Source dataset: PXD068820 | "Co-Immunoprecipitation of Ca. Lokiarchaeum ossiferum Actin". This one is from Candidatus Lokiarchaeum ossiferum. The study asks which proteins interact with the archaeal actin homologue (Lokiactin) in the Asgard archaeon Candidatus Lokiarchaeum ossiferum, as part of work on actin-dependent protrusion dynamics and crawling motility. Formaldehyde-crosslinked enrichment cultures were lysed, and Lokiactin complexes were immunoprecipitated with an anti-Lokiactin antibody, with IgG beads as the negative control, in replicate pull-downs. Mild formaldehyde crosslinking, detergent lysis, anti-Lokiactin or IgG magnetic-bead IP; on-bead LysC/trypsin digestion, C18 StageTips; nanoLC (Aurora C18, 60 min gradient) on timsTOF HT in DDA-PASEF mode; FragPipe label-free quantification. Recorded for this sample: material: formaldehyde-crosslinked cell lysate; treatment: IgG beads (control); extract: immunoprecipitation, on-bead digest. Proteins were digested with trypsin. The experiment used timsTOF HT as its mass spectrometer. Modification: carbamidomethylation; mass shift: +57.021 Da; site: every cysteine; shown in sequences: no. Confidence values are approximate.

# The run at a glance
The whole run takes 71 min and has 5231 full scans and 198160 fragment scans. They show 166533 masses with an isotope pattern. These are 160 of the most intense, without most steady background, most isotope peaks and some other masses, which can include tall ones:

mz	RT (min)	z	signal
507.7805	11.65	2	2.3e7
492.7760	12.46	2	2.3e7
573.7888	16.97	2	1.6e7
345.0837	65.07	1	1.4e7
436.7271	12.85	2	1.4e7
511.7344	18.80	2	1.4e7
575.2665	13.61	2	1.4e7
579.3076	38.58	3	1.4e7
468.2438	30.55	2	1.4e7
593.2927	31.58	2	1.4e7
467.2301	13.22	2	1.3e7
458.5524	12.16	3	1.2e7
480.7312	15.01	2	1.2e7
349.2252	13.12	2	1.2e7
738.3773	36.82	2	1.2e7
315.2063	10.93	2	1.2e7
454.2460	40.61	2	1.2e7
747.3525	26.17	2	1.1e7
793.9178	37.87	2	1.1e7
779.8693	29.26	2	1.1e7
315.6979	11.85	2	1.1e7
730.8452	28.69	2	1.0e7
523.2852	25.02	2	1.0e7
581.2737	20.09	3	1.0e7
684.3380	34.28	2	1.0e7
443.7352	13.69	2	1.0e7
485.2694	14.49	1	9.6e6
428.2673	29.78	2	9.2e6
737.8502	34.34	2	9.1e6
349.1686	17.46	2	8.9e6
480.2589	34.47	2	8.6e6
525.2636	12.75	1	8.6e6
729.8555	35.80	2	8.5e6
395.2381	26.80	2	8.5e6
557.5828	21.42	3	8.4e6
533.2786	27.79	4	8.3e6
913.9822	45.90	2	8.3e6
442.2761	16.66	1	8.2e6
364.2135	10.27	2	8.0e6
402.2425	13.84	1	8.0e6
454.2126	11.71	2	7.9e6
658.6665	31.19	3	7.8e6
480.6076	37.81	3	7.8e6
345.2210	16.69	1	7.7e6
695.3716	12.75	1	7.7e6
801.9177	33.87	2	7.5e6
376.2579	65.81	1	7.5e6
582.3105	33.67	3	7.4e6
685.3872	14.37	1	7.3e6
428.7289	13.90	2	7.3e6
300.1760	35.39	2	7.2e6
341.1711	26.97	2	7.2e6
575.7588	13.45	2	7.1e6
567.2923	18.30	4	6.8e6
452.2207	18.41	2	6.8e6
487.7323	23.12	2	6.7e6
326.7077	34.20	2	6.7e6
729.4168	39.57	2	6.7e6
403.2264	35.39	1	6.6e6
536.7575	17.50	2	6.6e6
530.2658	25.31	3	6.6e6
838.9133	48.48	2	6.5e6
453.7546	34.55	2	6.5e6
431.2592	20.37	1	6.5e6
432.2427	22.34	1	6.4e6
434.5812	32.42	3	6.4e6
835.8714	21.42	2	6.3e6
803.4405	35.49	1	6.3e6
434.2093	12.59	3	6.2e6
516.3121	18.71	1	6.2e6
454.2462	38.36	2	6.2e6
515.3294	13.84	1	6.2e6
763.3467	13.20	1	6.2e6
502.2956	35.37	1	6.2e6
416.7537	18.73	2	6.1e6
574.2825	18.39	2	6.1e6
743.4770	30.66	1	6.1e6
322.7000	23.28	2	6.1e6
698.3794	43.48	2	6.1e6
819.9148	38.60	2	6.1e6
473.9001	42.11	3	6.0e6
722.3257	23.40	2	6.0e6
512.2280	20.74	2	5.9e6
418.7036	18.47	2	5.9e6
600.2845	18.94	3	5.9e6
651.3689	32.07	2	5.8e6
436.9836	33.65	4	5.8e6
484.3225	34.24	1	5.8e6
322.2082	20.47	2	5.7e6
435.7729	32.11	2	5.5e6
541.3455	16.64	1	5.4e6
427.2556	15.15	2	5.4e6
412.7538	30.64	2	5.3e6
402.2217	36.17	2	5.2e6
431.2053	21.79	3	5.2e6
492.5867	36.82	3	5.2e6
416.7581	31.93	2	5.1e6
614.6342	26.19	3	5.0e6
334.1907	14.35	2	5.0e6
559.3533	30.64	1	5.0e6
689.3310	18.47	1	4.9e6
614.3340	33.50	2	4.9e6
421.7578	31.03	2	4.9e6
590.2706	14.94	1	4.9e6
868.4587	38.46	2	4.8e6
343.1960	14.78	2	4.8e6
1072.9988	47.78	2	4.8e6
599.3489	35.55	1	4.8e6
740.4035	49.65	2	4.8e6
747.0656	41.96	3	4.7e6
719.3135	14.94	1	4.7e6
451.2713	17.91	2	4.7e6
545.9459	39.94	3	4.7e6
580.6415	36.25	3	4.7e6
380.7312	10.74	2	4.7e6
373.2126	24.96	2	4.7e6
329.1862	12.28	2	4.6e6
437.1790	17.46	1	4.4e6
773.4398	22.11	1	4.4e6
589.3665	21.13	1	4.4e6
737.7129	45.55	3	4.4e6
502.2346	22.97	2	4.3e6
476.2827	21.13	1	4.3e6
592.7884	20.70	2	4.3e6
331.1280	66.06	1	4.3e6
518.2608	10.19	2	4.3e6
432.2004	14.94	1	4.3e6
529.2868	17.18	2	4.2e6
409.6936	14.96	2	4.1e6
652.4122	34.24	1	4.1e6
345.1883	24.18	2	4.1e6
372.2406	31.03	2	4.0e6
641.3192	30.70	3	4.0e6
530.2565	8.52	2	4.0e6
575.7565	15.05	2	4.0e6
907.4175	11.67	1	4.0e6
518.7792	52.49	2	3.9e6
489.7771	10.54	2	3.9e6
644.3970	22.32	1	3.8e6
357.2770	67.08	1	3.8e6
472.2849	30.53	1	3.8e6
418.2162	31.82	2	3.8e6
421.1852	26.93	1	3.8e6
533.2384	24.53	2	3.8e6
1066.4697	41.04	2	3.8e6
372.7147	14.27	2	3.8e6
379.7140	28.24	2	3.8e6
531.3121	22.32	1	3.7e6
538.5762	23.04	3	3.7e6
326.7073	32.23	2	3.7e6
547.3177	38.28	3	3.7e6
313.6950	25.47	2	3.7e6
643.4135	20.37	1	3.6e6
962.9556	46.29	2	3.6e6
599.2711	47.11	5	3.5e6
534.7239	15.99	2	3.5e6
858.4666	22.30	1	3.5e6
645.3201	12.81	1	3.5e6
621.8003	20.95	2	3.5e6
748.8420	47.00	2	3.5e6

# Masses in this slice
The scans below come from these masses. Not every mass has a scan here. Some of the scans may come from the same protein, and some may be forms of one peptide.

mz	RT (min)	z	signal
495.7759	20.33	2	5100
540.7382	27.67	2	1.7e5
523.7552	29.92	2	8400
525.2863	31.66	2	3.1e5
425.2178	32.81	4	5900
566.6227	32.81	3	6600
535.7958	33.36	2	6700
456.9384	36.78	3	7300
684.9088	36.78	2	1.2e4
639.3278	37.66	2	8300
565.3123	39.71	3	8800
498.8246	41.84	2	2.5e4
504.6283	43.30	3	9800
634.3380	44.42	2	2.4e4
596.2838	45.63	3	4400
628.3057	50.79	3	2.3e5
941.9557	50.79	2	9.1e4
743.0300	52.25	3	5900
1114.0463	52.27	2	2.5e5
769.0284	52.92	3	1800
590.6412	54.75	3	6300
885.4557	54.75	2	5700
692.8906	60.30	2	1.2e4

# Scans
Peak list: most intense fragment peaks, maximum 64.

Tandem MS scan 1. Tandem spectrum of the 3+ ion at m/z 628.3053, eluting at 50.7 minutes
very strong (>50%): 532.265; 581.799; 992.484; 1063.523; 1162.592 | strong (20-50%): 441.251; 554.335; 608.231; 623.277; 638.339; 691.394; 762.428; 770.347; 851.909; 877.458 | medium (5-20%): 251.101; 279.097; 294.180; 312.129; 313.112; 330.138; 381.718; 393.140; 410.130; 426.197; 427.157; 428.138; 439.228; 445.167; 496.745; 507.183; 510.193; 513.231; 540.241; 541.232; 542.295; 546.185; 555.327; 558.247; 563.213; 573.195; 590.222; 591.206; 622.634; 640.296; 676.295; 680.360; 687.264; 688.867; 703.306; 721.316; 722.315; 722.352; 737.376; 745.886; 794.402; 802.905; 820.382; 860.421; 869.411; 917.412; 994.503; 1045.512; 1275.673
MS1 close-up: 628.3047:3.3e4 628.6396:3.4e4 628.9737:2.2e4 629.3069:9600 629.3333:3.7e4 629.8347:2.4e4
Putative peptide: YDNNTLVADDAHLFFK 0.99
From: SCP2 domain-containing protein (NEF87_001315, A0ABY6HND2)
Identified fragments: 251.101 -> a2, 279.097 -> b2, 294.180 -> y2, 381.718 -> y6++, 393.140 -> b3, 439.228 -> y7++, 441.251 -> y3, 445.167 -> internal DNNT, 496.745 -> y8++, 507.183 -> b4, 532.265 -> y9++, 554.335 -> y4, 581.799 -> y10++, 590.222 -> b5-H2O, 591.206 -> b5-NH3, 608.231 -> b5, 622.634 -> precursor-NH3+++, 638.339 -> y11++, 680.360 -> y12-NH3++, 688.867 -> y12++, 691.394 -> y5, 703.306 -> b6-H2O, 721.316 -> b6, 737.376 -> y13-NH3++, 745.886 -> y13++, 762.428 -> y6, 794.402 -> y14-NH3++, 802.905 -> y14++, 820.382 -> b7, 851.909 -> y15-NH3++, 860.421 -> y15++, 877.458 -> y7, 992.484 -> y8, 1045.512 -> y9-H2O, 1063.523 -> y9, 1162.592 -> y10, 1275.673 -> y11

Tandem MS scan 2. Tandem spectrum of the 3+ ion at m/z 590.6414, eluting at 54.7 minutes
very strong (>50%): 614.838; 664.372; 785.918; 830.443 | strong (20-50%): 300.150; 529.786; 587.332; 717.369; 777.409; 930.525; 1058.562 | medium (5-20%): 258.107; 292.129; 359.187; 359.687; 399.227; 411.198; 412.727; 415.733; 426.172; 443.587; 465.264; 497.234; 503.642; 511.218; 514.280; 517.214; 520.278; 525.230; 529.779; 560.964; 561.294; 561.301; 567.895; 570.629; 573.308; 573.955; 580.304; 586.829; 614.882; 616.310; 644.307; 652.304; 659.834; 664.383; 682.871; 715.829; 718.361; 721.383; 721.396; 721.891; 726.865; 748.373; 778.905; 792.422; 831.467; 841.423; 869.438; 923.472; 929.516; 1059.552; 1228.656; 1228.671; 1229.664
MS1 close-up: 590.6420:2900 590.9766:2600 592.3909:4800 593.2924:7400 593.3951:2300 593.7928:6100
Putative peptide: AQENVGLEVLHELYR 0.99
From: KH and PIN-domain containing protein (NEF87_000660, A0ABY6HLX1)
Identified fragments: 258.107 -> internal QE, 359.187 -> y5++, 399.227 -> internal VGLE, 415.733 -> y6++, 465.264 -> y7++, 525.230 -> b5-NH3, 529.786 -> y8++, 580.304 -> y4, 614.838 -> y10++, 664.372 -> y11++, 717.369 -> y5, 721.396 -> y12++, 721.891 -> y12++ iso1, 777.409 -> y13-NH3++, 785.918 -> y13++, 830.443 -> y6, 841.423 -> y14-NH3++, 929.516 -> y7, 1058.562 -> y8, 1228.671 -> y10, 1229.664 -> y10 iso1

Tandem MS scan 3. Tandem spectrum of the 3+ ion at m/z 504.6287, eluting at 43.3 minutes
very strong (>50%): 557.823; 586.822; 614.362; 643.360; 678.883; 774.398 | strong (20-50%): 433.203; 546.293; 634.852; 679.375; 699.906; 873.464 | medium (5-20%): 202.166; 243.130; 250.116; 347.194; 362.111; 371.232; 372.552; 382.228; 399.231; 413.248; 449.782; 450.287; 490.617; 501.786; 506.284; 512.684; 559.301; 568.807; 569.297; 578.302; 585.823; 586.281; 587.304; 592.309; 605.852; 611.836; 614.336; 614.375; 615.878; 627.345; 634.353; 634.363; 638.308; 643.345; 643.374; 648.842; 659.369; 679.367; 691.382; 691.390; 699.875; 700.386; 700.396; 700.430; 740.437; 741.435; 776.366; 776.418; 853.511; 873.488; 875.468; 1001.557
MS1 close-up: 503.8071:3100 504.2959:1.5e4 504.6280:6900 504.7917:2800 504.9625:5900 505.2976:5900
Putative peptide: ILLGNKVDLIEER 0.99
From: GTP-binding protein (NEF87_004027, A0ABY6HY04)
Identified fragments: 413.248 -> internal LGNK, 433.203 -> y3, 546.293 -> y4, 578.302 -> y10-NH3++, 586.822 -> y10++, 634.353 -> y11-H2O++, 634.852 -> y11-NH3++, 643.360 -> y11++, 659.369 -> y5, 691.390 -> y12-NH3++, 699.906 -> y12++, 774.398 -> y6, 853.511 -> b8, 873.464 -> y7, 1001.557 -> y8

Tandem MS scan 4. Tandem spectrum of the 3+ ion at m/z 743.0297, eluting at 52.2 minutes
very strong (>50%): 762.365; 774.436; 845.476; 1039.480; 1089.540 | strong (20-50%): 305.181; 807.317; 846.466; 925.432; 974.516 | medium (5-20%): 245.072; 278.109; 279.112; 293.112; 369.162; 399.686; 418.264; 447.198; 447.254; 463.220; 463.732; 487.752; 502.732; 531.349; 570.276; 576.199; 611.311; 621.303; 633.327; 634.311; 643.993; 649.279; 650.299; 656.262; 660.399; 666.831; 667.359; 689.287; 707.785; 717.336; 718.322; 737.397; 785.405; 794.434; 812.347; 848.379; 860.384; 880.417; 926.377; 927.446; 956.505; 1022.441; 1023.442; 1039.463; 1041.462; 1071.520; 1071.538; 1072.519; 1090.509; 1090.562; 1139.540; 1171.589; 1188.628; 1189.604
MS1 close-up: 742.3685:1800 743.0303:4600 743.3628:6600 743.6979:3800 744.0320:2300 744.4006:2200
Putative peptide: IGIYEGEYNVDEANELLGTK 0.99
From: SCP2 domain-containing protein (NEF87_001315, A0ABY6HND2)
Identified fragments: 293.112 -> internal YE, 305.181 -> y3, 418.264 -> y4, 447.254 -> b4, 463.220 -> internal GIYE, 487.752 -> y9++, 531.349 -> y5, 633.327 -> b6, 660.399 -> y6, 762.365 -> b7, 774.436 -> y7, 845.476 -> y8, 925.432 -> b8, 956.505 -> y9-H2O, 974.516 -> y9, 1022.441 -> b9-NH3, 1023.442 -> b9-NH3 iso1, 1039.480 -> b9, 1071.538 -> y10-H2O, 1072.519 -> y10-NH3, 1089.540 -> y10, 1171.589 -> y11-NH3, 1188.628 -> y11

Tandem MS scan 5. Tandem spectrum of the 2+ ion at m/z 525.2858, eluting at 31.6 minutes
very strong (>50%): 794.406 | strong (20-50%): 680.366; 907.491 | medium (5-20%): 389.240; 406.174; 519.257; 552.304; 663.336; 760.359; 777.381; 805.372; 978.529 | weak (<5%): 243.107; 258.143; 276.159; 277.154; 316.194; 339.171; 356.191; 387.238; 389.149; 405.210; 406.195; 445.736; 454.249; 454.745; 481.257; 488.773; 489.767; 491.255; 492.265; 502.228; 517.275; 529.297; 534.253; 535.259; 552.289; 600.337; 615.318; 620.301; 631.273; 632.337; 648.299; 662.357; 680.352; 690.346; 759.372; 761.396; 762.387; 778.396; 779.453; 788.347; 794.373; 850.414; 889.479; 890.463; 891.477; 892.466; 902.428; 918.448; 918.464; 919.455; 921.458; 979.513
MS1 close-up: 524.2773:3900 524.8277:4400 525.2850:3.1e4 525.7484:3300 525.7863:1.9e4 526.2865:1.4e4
Putative peptide: AAINQYLEK 0.99
From: SCP2 domain-containing protein (NEF87_001315, A0ABY6HND2)
Identified fragments: 243.107 -> internal NQ, 258.143 -> y2-H2O, 276.159 -> y2, 277.154 -> internal YL, 356.191 -> internal INQ, 389.240 -> y3, 406.174 -> internal NQY, 445.736 -> y7-NH3++, 454.249 -> y7++, 481.257 -> y8-NH3++, 489.767 -> y8++, 519.257 -> internal INQY, 552.304 -> y4, 662.357 -> y5-H2O, 663.336 -> y5-NH3, 680.366 -> y5, 777.381 -> y6-NH3, 794.406 -> y6, 889.479 -> y7-H2O, 890.463 -> y7-NH3, 907.491 -> y7, 978.529 -> y8

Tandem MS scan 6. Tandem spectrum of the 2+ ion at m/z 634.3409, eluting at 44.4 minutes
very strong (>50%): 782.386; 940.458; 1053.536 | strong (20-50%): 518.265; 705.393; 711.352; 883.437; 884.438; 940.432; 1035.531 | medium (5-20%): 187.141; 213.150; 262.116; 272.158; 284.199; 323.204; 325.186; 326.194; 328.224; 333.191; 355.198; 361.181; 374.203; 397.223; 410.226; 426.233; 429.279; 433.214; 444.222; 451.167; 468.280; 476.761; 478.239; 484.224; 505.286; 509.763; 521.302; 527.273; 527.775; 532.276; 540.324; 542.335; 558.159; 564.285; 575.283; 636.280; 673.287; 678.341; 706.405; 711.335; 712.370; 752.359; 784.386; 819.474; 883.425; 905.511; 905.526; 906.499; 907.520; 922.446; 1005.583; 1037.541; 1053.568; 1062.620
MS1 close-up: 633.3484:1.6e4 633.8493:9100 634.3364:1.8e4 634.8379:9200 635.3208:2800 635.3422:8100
Putative peptide: TIIGTAFSCGIK 0.99
From: Large ribosomal subunit protein uL11 (rpl11, A0ABY6HYH7)
Identified fragments: 187.141 -> a2, 284.199 -> internal IIG, 328.224 -> b3, 433.214 -> y8-H2O++, 468.280 -> b5-H2O, 518.265 -> y10-H2O++, 527.273 -> y10++, 527.775 -> y10++ iso1, 564.285 -> y5, 711.352 -> y6, 782.386 -> y7, 883.437 -> y8, 922.446 -> y9-H2O, 940.458 -> y9, 1035.531 -> y10-H2O, 1053.536 -> y10

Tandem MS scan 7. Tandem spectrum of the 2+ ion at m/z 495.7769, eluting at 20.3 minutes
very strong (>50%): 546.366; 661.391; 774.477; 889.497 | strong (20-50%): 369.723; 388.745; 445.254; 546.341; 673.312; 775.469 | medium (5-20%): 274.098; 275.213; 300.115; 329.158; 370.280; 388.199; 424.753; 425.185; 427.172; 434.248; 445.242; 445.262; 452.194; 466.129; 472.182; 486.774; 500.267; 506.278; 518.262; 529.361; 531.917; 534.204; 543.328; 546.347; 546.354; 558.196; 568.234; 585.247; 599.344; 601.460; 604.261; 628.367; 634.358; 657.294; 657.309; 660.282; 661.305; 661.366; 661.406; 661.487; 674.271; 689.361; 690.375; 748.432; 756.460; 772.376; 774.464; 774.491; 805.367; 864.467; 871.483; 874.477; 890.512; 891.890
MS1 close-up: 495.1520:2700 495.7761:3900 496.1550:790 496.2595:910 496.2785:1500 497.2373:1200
Putative peptide: TDLDTGLKK 0.99
From: GDP-L-fucose synthase (NEF87_003990, A0ABY6HWA6)
Identified fragments: 275.213 -> y2, 445.254 -> y8++, 486.774 -> precursor-H2O++, 546.366 -> y5, 585.247 -> b6-H2O, 661.391 -> y6, 756.460 -> y7-H2O, 774.477 -> y7, 871.483 -> y8-H2O, 889.497 -> y8

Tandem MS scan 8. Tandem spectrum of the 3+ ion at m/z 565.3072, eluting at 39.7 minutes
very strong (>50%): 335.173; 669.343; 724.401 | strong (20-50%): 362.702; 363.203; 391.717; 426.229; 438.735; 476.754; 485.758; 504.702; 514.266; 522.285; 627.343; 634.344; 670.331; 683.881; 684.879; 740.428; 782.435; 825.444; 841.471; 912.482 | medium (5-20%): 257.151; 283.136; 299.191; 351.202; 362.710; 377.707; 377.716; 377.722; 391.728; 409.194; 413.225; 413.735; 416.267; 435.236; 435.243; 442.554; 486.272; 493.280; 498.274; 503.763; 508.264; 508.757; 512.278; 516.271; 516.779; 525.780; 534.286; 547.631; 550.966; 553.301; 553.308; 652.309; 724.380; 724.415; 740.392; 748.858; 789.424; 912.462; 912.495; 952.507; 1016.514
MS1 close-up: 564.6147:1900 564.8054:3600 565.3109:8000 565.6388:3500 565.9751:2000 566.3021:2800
Putative peptide: FIRHDISTPIYFGK 0.99
From: GDP-L-fucose synthase (NEF87_003990, A0ABY6HWA6)
Identified fragments: 335.173 -> b5++, 351.202 -> y3, 362.702 -> y6++, 391.717 -> b6++, 409.194 -> internal RHD, 413.225 -> y7++, 426.229 -> b7-H2O++, 435.236 -> b7++, 476.754 -> b8-H2O++, 485.758 -> b8++, 514.266 -> y4, 525.780 -> b9-NH3++, 534.286 -> b9++, 627.343 -> y5, 652.309 -> b5-NH3, 669.343 -> b5, 724.401 -> y6, 782.435 -> b6, 825.444 -> y7, 912.482 -> y8, 952.507 -> b8-H2O

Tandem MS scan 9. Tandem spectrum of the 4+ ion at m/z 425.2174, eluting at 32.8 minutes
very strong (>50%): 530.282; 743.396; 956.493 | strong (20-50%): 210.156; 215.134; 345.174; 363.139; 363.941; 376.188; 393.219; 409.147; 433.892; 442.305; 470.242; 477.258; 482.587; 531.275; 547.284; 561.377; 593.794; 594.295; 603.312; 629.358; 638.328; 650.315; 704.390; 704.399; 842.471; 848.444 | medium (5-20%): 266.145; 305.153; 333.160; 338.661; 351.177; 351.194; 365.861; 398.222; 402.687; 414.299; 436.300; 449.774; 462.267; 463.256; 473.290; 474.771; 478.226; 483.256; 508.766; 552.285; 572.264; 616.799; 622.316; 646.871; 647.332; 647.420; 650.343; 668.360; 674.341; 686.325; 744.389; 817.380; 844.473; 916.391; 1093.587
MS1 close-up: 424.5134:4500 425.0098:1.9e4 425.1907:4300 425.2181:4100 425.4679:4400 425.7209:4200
Putative peptide: AYELQHNVNVHFAR 0.99
From: GDP-L-fucose synthase (NEF87_003990, A0ABY6HWA6)
Identified fragments: 351.177 -> internal HNV, 393.219 -> y3, 470.242 -> y8-NH3++, 478.226 -> b8++, 530.282 -> y4, 547.284 -> y9++, 629.358 -> y5, 743.396 -> y6, 842.471 -> y7, 956.493 -> y8

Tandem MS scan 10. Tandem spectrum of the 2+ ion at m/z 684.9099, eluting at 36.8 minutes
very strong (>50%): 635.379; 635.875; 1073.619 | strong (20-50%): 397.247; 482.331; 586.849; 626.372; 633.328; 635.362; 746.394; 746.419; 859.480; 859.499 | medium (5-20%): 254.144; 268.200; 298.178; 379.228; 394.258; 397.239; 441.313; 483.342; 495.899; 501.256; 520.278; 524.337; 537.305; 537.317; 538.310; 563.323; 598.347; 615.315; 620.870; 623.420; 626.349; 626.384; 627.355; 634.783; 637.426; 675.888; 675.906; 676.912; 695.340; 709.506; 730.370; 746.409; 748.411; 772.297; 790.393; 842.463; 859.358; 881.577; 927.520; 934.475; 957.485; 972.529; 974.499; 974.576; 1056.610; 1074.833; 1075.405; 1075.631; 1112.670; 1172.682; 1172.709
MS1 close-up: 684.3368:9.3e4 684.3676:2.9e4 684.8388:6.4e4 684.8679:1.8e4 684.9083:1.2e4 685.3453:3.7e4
Putative peptide: VPVTILINKEDK 0.99
From: Large ribosomal subunit protein uL11 (rpl11, A0ABY6HYH7)
Identified fragments: 268.200 -> a3, 298.178 -> internal PVT, 379.228 -> b4-H2O, 397.247 -> b4, 537.317 -> y9++, 586.849 -> y10++, 615.315 -> y5-H2O, 623.420 -> b6, 626.372 -> y11-H2O++, 633.328 -> y5, 635.379 -> y11++, 635.875 -> y11++ iso1, 675.906 -> precursor-H2O++, 746.409 -> y6, 842.463 -> y7-NH3, 859.480 -> y7, 1056.610 -> y9-NH3, 1073.619 -> y9, 1172.682 -> y10

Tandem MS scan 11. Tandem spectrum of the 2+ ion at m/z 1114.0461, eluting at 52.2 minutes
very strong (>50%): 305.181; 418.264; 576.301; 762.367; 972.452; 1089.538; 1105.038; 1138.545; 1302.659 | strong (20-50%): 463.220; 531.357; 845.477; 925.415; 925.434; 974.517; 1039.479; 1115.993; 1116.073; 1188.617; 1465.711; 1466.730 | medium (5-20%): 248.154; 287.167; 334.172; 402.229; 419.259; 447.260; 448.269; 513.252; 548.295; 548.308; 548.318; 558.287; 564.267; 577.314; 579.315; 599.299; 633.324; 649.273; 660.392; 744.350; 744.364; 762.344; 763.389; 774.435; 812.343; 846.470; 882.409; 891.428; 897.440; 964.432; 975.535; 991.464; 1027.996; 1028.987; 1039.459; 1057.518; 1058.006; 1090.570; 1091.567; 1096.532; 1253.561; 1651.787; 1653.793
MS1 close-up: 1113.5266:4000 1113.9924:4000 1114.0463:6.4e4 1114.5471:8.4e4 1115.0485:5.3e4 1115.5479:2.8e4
The same neutral mass as scan 4, at another charge and at about the same time. The peaks in common include scan 4's y4, y5, y6, y7, y8, y9, y10 and y11.
Putative peptide: IGIYEGEYNVDEANELLGTK 0.99
From: SCP2 domain-containing protein (NEF87_001315, A0ABY6HND2)
Identified fragments: 287.167 -> y3-H2O, 305.181 -> y3, 418.264 -> y4, 447.260 -> b4, 463.220 -> internal GIYE, 531.357 -> y5, 548.308 -> a5, 558.287 -> b5-H2O, 576.301 -> b5, 633.324 -> b6, 660.392 -> y6, 744.350 -> b7-H2O, 762.367 -> b7, 774.435 -> y7, 845.477 -> y8, 882.409 -> y16-NH3++, 897.440 -> a8, 925.434 -> b8, 972.452 -> y17++, 974.517 -> y9, 1028.987 -> y18++, 1039.479 -> b9, 1057.518 -> y19++, 1089.538 -> y10, 1105.038 -> precursor-H2O++, 1138.545 -> b10, 1188.617 -> y11, 1253.561 -> b11, 1302.659 -> y12, 1465.711 -> y13, 1651.787 -> y15

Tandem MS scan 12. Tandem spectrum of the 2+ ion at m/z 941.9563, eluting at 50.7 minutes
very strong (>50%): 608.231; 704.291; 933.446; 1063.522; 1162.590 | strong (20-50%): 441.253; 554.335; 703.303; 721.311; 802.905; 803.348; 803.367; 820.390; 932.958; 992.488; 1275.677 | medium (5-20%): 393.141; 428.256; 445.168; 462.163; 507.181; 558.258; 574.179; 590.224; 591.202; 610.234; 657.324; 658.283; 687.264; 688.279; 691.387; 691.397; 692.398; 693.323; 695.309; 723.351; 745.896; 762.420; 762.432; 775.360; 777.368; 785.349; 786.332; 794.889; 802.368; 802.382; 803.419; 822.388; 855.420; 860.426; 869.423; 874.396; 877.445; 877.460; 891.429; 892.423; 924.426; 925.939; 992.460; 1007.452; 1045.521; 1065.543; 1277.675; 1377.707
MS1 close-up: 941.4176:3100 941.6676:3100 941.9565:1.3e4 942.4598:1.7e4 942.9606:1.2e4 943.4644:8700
The same neutral mass as scan 1, at another charge and at about the same time. Shared peaks include scan 1's y7, y8, y9, y10, y11, y13++, y14++ and y15++.
Putative peptide: YDNNTLVADDAHLFFK 0.99
From: SCP2 domain-containing protein (NEF87_001315, A0ABY6HND2)
Identified fragments: 393.141 -> b3, 441.253 -> y3, 445.168 -> internal DNNT, 507.181 -> b4, 554.335 -> y4, 590.224 -> b5-H2O, 591.202 -> b5-NH3, 608.231 -> b5, 691.397 -> y5, 693.323 -> a6, 703.303 -> b6-H2O, 704.291 -> b6-NH3, 721.311 -> b6, 745.896 -> y13++, 762.432 -> y6, 802.368 -> b7-H2O, 802.905 -> y14++, 803.348 -> b7-NH3, 820.390 -> b7, 860.426 -> y15++, 874.396 -> b8-NH3, 877.460 -> y7, 891.429 -> b8, 932.958 -> precursor-H2O++, 933.446 -> precursor-NH3++, 992.488 -> y8, 1045.521 -> y9-H2O, 1063.522 -> y9, 1162.590 -> y10, 1275.677 -> y11

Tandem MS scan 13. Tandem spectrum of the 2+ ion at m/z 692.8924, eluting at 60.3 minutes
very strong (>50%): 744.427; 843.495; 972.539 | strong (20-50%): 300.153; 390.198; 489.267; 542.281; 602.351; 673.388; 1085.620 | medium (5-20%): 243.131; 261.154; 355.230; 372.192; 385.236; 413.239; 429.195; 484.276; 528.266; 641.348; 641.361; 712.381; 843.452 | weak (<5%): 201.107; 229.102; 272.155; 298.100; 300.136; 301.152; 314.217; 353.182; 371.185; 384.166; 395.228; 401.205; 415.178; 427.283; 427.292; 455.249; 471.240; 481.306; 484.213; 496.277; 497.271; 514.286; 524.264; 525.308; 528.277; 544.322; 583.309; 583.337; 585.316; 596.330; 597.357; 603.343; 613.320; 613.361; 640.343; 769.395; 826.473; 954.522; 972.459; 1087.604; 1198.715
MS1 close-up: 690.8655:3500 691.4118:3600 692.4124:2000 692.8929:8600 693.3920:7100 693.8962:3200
Putative peptide: ADILEVAALVEGGK 0.99
From: Large ribosomal subunit protein uL11 (rpl11, A0ABY6HYH7)
Identified fragments: 261.154 -> y3, 300.153 -> b3, 372.192 -> y4-H2O, 390.198 -> y4, 395.228 -> b4-H2O, 413.239 -> b4, 489.267 -> y5, 514.286 -> a5, 524.264 -> b5-H2O, 542.281 -> b5, 585.316 -> y6-NH3, 602.351 -> y6, 641.348 -> b6, 673.388 -> y7, 712.381 -> b7, 744.427 -> y8, 826.473 -> y9-NH3, 843.495 -> y9, 954.522 -> y10-H2O, 972.539 -> y10, 1085.620 -> y11, 1198.715 -> y12

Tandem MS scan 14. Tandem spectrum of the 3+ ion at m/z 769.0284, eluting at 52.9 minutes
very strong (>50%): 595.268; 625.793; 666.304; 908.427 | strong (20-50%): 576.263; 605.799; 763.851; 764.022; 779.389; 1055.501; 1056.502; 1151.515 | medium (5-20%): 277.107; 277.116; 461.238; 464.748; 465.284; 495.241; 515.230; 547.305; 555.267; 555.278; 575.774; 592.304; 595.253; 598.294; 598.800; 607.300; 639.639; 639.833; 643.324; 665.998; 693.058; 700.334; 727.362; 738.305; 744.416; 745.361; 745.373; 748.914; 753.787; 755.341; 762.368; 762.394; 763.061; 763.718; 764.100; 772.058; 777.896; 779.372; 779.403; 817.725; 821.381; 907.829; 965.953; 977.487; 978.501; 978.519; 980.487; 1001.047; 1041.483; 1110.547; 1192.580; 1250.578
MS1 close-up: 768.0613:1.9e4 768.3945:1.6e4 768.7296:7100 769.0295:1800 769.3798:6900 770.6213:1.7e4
Putative peptide: ERLCSVYENVFEIAPCYR 0.90
From: Aspartate--tRNA(Asp/Asn) ligase (aspS, A0ABY6HXL3)
Identified fragments: 277.116 -> internal FE, 461.238 -> internal FEIA, 576.263 -> b9++, 595.268 -> y4, 625.793 -> b10++, 666.304 -> y5, 727.362 -> b6-H2O, 745.361 -> b6, 755.341 -> b12-NH3++, 762.368 -> y6-NH3, 763.851 -> b12++, 779.389 -> y6, 821.381 -> y13-H2O++, 908.427 -> b7, 1055.501 -> y8, 1056.502 -> y8 iso1, 1151.515 -> b9, 1250.578 -> b10

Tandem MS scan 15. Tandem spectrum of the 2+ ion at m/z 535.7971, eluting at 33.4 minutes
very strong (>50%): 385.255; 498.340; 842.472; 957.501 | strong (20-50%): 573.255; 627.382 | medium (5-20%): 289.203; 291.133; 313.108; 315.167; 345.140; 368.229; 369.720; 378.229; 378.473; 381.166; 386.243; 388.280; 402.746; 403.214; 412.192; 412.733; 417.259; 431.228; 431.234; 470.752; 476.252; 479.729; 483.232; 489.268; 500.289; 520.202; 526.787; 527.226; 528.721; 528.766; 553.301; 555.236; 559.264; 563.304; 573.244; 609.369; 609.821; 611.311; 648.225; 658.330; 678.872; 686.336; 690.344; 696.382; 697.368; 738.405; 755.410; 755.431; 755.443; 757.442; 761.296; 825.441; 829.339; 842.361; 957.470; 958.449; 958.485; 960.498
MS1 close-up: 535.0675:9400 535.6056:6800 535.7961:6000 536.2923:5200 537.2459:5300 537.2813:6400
Putative peptide: LDSQEIPIR 0.99
From: Photosystem I iron-sulfur center (NEF87_002028, A0ABY6HQG3)
Identified fragments: 345.140 -> internal SQE, 368.229 -> y3-NH3, 378.229 -> y6++, 385.255 -> y3, 412.733 -> y7-H2O++, 498.340 -> y4, 526.787 -> precursor-H2O++, 555.236 -> b5-H2O, 573.255 -> b5, 609.369 -> y5-H2O, 627.382 -> y5, 686.336 -> b6, 755.443 -> y6, 825.441 -> y7-NH3, 842.472 -> y7, 957.501 -> y8

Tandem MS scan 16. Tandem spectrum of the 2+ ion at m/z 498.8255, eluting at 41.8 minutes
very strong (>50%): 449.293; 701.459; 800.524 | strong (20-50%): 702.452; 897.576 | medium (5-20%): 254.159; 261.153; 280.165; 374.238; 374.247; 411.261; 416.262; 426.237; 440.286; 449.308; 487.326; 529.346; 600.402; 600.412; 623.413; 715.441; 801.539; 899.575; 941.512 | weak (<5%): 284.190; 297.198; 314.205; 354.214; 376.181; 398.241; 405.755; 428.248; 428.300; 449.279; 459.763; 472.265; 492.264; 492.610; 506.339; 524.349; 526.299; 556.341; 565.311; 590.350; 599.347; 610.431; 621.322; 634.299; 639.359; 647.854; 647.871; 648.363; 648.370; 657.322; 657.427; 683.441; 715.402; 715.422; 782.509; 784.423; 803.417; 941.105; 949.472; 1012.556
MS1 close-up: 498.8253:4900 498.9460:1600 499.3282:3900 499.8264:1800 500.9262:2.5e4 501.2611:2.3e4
Against scan 10, the neutral mass is about 372.17 Da lighter. Shared peaks include scan 10's b6. Shifted by that mass, divided by the ion's charge: scan 10's y5 to 261.153 (y2 here), y6 to 374.238 (y3 here), y9 to 701.459 (y6 here), y10 to 800.524 (y7 here), y11++ to 449.293 (y8++ here).
Putative peptide: VPVTILINK 0.99
From: Large ribosomal subunit protein uL11 (rpl11, A0ABY6HYH7)
Identified fragments: 261.153 -> y2, 314.205 -> internal VTI, 374.238 -> y3, 411.261 -> internal PVTI, 440.286 -> y8-H2O++, 449.293 -> y8++, 487.326 -> y4, 524.349 -> internal PVTIL, 600.412 -> y5, 623.413 -> b6, 683.441 -> y6-H2O, 701.459 -> y6, 782.509 -> y7-H2O, 800.524 -> y7, 897.576 -> y8

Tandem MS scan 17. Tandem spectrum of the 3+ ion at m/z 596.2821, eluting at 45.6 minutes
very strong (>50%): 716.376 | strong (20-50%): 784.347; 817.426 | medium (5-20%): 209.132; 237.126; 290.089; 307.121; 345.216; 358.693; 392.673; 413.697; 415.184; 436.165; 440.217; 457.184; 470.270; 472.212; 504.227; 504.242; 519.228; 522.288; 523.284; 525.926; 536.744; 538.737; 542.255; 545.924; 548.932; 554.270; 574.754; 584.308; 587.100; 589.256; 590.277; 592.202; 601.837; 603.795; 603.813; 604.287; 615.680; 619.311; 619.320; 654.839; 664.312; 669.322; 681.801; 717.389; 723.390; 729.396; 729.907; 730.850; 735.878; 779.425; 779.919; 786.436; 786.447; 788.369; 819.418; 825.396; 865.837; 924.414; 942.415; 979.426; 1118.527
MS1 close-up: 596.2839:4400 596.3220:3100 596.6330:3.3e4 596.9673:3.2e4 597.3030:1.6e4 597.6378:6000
Putative peptide: HVVWM[Oxidation]DWTPACQLK 0.99
From: SCP2 domain-containing protein (NEF87_001315, A0ABY6HND2)
Identified fragments: 358.693 -> y6++, 392.673 -> b6++, 457.184 -> internal PACQ, 522.288 -> b4, 590.277 -> precursor-H2O+++, 619.320 -> y5, 669.322 -> b5, 716.376 -> y6, 784.347 -> b6, 817.426 -> y7, 825.396 -> y13++, 1118.527 -> y9

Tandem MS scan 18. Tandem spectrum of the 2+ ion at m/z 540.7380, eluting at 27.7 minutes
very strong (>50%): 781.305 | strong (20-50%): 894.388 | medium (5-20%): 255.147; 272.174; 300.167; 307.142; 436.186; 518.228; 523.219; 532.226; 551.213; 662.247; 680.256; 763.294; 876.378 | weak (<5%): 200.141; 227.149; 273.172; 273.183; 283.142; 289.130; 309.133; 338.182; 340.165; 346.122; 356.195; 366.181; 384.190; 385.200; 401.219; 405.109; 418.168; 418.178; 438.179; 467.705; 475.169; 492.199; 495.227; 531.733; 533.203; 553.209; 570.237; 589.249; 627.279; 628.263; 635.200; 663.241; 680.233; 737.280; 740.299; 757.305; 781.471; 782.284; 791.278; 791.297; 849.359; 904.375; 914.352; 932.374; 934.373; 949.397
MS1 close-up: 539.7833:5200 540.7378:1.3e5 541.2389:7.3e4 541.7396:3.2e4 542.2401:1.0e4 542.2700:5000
Putative peptide: WLTEDECK 0.99
From: SCP2 domain-containing protein (NEF87_001315, A0ABY6HND2)
Identified fragments: 272.174 -> a2, 300.167 -> b2, 307.142 -> y2, 346.122 -> internal TED, 401.219 -> b3, 405.109 -> internal DEC, 418.178 -> y3-H2O, 436.186 -> y3, 475.169 -> internal TEDE, 531.733 -> precursor-H2O++, 532.226 -> precursor-NH3++, 533.203 -> y4-H2O, 551.213 -> y4, 627.279 -> b5-H2O, 662.247 -> y5-H2O, 680.256 -> y5, 763.294 -> y6-H2O, 781.305 -> y6, 876.378 -> y7-H2O, 894.388 -> y7

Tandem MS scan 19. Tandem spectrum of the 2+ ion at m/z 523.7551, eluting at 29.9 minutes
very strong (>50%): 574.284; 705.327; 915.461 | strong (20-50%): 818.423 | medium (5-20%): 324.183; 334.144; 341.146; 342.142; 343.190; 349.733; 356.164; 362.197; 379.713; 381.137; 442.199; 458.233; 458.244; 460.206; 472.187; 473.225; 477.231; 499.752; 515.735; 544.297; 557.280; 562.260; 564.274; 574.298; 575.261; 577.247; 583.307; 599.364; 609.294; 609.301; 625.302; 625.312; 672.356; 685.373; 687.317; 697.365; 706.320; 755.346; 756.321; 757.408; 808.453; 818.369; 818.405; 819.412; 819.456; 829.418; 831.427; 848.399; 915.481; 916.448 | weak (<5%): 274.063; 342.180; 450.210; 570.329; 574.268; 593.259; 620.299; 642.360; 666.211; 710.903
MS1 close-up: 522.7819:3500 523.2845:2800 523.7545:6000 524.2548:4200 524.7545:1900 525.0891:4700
Putative peptide: MPIMPDQSK 0.99
From: Photosystem I iron-sulfur center (NEF87_002028, A0ABY6HQG3)
Identified fragments: 341.146 -> internal PDQ, 342.180 -> b3, 362.197 -> y3, 458.233 -> y8++, 460.206 -> y4-NH3, 472.187 -> internal MPDQ, 473.225 -> b4, 477.231 -> y4, 574.284 -> y5, 687.317 -> y6-H2O, 705.327 -> y6, 818.405 -> y7, 915.461 -> y8

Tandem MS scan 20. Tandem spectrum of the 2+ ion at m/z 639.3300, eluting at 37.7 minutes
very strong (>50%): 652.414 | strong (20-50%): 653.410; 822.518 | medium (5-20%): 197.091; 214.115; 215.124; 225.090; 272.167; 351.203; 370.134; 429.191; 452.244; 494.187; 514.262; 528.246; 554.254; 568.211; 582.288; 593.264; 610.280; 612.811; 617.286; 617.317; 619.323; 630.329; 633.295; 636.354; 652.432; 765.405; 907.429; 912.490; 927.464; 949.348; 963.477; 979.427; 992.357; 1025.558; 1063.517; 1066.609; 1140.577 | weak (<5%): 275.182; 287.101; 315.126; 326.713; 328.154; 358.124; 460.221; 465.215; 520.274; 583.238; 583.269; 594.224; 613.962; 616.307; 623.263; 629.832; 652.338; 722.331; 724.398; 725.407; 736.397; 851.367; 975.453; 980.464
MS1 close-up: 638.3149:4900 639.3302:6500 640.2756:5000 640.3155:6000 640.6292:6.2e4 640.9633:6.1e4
Relative to scan 8, this peptide measures about 416.25 Da lighter. Shared peaks include that scan's y3, y4, y6 and y8.
Putative peptide: HDISTPIYFGK 0.90
From: GDP-L-fucose synthase (NEF87_003990, A0ABY6HWA6)
Identified fragments: 351.203 -> y3, 514.262 -> y4, 554.254 -> b5, 630.329 -> precursor-H2O++, 633.295 -> b6-H2O, 724.398 -> y6, 912.490 -> y8, 927.464 -> b8, 1025.558 -> y9, 1140.577 -> y10

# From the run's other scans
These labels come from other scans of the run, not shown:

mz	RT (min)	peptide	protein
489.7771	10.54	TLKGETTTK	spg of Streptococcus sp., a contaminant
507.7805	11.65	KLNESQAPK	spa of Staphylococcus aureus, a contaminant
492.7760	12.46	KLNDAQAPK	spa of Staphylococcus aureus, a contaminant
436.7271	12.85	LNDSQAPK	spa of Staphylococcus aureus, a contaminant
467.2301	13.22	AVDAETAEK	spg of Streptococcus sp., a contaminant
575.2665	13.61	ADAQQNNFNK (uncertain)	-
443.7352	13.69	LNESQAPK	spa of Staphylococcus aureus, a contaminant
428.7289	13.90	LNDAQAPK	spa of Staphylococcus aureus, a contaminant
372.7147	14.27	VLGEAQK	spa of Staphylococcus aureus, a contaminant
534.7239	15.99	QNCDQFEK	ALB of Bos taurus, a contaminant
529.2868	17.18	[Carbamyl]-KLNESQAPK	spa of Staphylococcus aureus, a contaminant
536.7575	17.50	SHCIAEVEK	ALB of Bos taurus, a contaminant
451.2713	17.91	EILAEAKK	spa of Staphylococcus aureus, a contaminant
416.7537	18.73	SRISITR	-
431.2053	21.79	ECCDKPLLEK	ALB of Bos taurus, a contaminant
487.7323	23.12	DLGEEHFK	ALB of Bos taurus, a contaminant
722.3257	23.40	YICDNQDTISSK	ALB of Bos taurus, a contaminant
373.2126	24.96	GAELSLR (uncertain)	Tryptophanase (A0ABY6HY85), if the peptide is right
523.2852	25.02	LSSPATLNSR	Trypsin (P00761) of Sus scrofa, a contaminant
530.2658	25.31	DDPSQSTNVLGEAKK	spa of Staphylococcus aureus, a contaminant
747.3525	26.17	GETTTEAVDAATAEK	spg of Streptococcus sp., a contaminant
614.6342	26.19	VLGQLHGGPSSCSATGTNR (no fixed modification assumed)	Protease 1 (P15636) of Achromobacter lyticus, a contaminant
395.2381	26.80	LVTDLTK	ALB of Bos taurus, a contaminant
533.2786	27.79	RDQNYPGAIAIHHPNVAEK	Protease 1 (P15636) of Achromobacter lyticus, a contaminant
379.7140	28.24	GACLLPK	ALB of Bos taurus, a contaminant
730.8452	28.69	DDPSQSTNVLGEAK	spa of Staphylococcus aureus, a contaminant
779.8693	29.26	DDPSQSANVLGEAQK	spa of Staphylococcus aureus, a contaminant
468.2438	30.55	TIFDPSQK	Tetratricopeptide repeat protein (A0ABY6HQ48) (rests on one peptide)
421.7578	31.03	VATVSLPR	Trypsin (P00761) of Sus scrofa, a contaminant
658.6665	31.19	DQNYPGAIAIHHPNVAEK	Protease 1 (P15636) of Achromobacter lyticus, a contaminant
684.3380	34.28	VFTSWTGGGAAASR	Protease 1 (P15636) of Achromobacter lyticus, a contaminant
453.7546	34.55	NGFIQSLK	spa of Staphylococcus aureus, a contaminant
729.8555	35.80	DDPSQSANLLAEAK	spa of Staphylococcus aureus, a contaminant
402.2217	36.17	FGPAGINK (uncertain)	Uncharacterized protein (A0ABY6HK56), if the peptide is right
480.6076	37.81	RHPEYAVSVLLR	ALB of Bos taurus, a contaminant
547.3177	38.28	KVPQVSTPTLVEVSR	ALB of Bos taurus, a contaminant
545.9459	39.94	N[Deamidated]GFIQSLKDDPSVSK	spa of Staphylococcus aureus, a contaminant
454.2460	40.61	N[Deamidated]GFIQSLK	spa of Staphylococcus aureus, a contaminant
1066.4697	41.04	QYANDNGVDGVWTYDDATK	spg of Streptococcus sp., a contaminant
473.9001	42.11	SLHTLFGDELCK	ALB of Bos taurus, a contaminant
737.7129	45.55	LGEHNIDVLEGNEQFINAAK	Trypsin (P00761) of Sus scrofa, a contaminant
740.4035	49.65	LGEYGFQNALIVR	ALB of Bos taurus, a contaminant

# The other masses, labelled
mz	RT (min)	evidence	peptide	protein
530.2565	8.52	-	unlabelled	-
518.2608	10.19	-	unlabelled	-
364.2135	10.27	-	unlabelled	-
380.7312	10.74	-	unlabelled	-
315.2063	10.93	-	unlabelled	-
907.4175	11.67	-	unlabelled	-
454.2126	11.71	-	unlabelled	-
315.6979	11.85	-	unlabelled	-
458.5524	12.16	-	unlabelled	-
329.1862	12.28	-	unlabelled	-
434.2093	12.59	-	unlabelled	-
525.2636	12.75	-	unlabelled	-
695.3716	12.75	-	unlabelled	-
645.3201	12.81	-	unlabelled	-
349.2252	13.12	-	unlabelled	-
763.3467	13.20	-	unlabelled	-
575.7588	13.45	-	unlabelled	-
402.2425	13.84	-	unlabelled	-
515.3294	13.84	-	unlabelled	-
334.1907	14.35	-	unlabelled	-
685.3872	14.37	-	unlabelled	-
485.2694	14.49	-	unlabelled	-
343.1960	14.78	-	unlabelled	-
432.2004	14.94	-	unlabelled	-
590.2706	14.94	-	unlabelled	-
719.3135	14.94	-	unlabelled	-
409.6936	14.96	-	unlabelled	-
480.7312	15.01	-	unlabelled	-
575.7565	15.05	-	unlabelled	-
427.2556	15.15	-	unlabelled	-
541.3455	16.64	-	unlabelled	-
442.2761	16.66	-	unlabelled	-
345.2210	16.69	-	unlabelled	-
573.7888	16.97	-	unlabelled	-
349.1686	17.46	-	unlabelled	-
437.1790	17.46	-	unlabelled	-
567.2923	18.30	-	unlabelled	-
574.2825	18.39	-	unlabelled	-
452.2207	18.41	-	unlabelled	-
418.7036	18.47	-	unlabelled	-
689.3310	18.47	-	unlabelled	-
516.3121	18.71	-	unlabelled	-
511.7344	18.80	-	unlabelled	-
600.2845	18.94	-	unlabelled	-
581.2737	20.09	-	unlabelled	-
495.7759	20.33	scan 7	TDLDTGLKK	GDP-L-fucose synthase (A0ABY6HWA6)
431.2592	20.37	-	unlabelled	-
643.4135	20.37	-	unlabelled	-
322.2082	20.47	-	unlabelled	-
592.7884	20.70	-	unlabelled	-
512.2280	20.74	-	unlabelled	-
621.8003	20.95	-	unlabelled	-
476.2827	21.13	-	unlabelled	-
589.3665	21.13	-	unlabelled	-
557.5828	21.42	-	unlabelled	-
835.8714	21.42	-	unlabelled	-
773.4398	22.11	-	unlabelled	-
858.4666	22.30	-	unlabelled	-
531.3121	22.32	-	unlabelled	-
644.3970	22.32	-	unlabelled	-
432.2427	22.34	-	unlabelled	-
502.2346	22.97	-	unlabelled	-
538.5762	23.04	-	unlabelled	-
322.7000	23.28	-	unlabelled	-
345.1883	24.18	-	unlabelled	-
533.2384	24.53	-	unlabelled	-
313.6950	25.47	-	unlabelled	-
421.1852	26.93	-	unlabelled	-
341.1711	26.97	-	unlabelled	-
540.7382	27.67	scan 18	WLTEDECK	SCP2 domain-containing protein (A0ABY6HND2)
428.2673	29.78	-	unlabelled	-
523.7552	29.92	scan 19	MPIMPDQSK	Photosystem I iron-sulfur center (A0ABY6HQG3)
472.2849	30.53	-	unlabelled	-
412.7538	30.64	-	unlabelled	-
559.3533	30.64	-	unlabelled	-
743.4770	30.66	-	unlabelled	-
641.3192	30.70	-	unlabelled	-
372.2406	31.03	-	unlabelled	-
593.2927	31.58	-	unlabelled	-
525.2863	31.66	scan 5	AAINQYLEK	SCP2 domain-containing protein (A0ABY6HND2)
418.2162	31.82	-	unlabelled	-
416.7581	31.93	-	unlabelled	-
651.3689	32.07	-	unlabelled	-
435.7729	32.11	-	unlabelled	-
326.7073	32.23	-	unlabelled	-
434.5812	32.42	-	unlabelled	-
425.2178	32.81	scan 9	AYELQHNVNVHFAR	GDP-L-fucose synthase (A0ABY6HWA6)
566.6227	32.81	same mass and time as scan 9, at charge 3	AYELQHNVNVHFAR	GDP-L-fucose synthase (A0ABY6HWA6)
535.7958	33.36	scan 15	LDSQEIPIR	Photosystem I iron-sulfur center (A0ABY6HQG3)
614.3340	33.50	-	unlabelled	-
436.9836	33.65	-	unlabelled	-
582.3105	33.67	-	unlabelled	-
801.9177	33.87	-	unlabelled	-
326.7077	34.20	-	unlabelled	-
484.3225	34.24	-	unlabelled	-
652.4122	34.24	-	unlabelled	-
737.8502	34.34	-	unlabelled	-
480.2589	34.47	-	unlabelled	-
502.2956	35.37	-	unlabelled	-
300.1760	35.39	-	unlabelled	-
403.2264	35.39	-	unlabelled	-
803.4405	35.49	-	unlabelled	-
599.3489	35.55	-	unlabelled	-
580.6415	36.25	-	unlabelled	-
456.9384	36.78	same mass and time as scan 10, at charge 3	VPVTILINKEDK	rpl11
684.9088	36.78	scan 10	VPVTILINKEDK	rpl11
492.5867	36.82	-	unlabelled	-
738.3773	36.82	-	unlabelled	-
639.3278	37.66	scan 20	HDISTPIYFGK	GDP-L-fucose synthase (A0ABY6HWA6)
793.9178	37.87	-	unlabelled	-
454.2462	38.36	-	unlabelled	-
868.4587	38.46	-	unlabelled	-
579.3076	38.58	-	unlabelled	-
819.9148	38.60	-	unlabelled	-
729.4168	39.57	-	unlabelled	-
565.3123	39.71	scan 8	FIRHDISTPIYFGK	GDP-L-fucose synthase (A0ABY6HWA6)
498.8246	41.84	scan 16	VPVTILINK	rpl11
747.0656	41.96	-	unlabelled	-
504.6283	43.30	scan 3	ILLGNKVDLIEER	GTP-binding protein (A0ABY6HY04)
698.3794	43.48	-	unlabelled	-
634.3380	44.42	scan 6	TIIGTAFSCGIK	rpl11
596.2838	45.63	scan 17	HVVWM[Oxidation]DWTPACQLK	SCP2 domain-containing protein (A0ABY6HND2)
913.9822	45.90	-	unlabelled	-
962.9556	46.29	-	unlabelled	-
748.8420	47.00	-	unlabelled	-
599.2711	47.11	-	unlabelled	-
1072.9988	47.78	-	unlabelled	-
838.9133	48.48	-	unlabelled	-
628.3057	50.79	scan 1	YDNNTLVADDAHLFFK	SCP2 domain-containing protein (A0ABY6HND2)
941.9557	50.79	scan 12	YDNNTLVADDAHLFFK	SCP2 domain-containing protein (A0ABY6HND2)
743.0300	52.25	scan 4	IGIYEGEYNVDEANELLGTK	SCP2 domain-containing protein (A0ABY6HND2)
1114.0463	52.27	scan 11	IGIYEGEYNVDEANELLGTK	SCP2 domain-containing protein (A0ABY6HND2)
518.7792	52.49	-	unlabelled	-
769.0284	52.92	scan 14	ERLCSVYENVFEIAPCYR	aspS
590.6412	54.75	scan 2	AQENVGLEVLHELYR	KH and PIN-domain containing protein (A0ABY6HLX1)
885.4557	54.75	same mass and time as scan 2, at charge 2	AQENVGLEVLHELYR	KH and PIN-domain containing protein (A0ABY6HLX1)
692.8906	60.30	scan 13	ADILEVAALVEGGK	rpl11
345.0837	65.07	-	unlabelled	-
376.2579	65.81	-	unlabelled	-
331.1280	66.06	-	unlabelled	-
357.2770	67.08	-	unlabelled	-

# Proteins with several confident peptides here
- Scans 1, 4, 5, 11, 12, 17 and 18: 5 peptides of SCP2 domain-containing protein (NEF87_001315, A0ABY6HND2). These scans cover residues 6-38 and 97-130 of its 175 residues.
- Scans 6, 10, 13 and 16: 4 peptides of Large ribosomal subunit protein uL11 (rpl11, A0ABY6HYH7). These scans cover residues 2-15, 52-63 and 126-137 of its 164 residues.
- Scans 7, 8, 9 and 20: 4 peptides of GDP-L-fucose synthase (NEF87_003990, A0ABY6HWA6). These scans cover residues 76-89, 197-210 and 335-343 of its 353 residues.
- Scans 15 and 19: 2 peptides of Photosystem I iron-sulfur center (NEF87_002028, A0ABY6HQG3). These scans cover residues 67-75 and 95-103 of its 147 residues.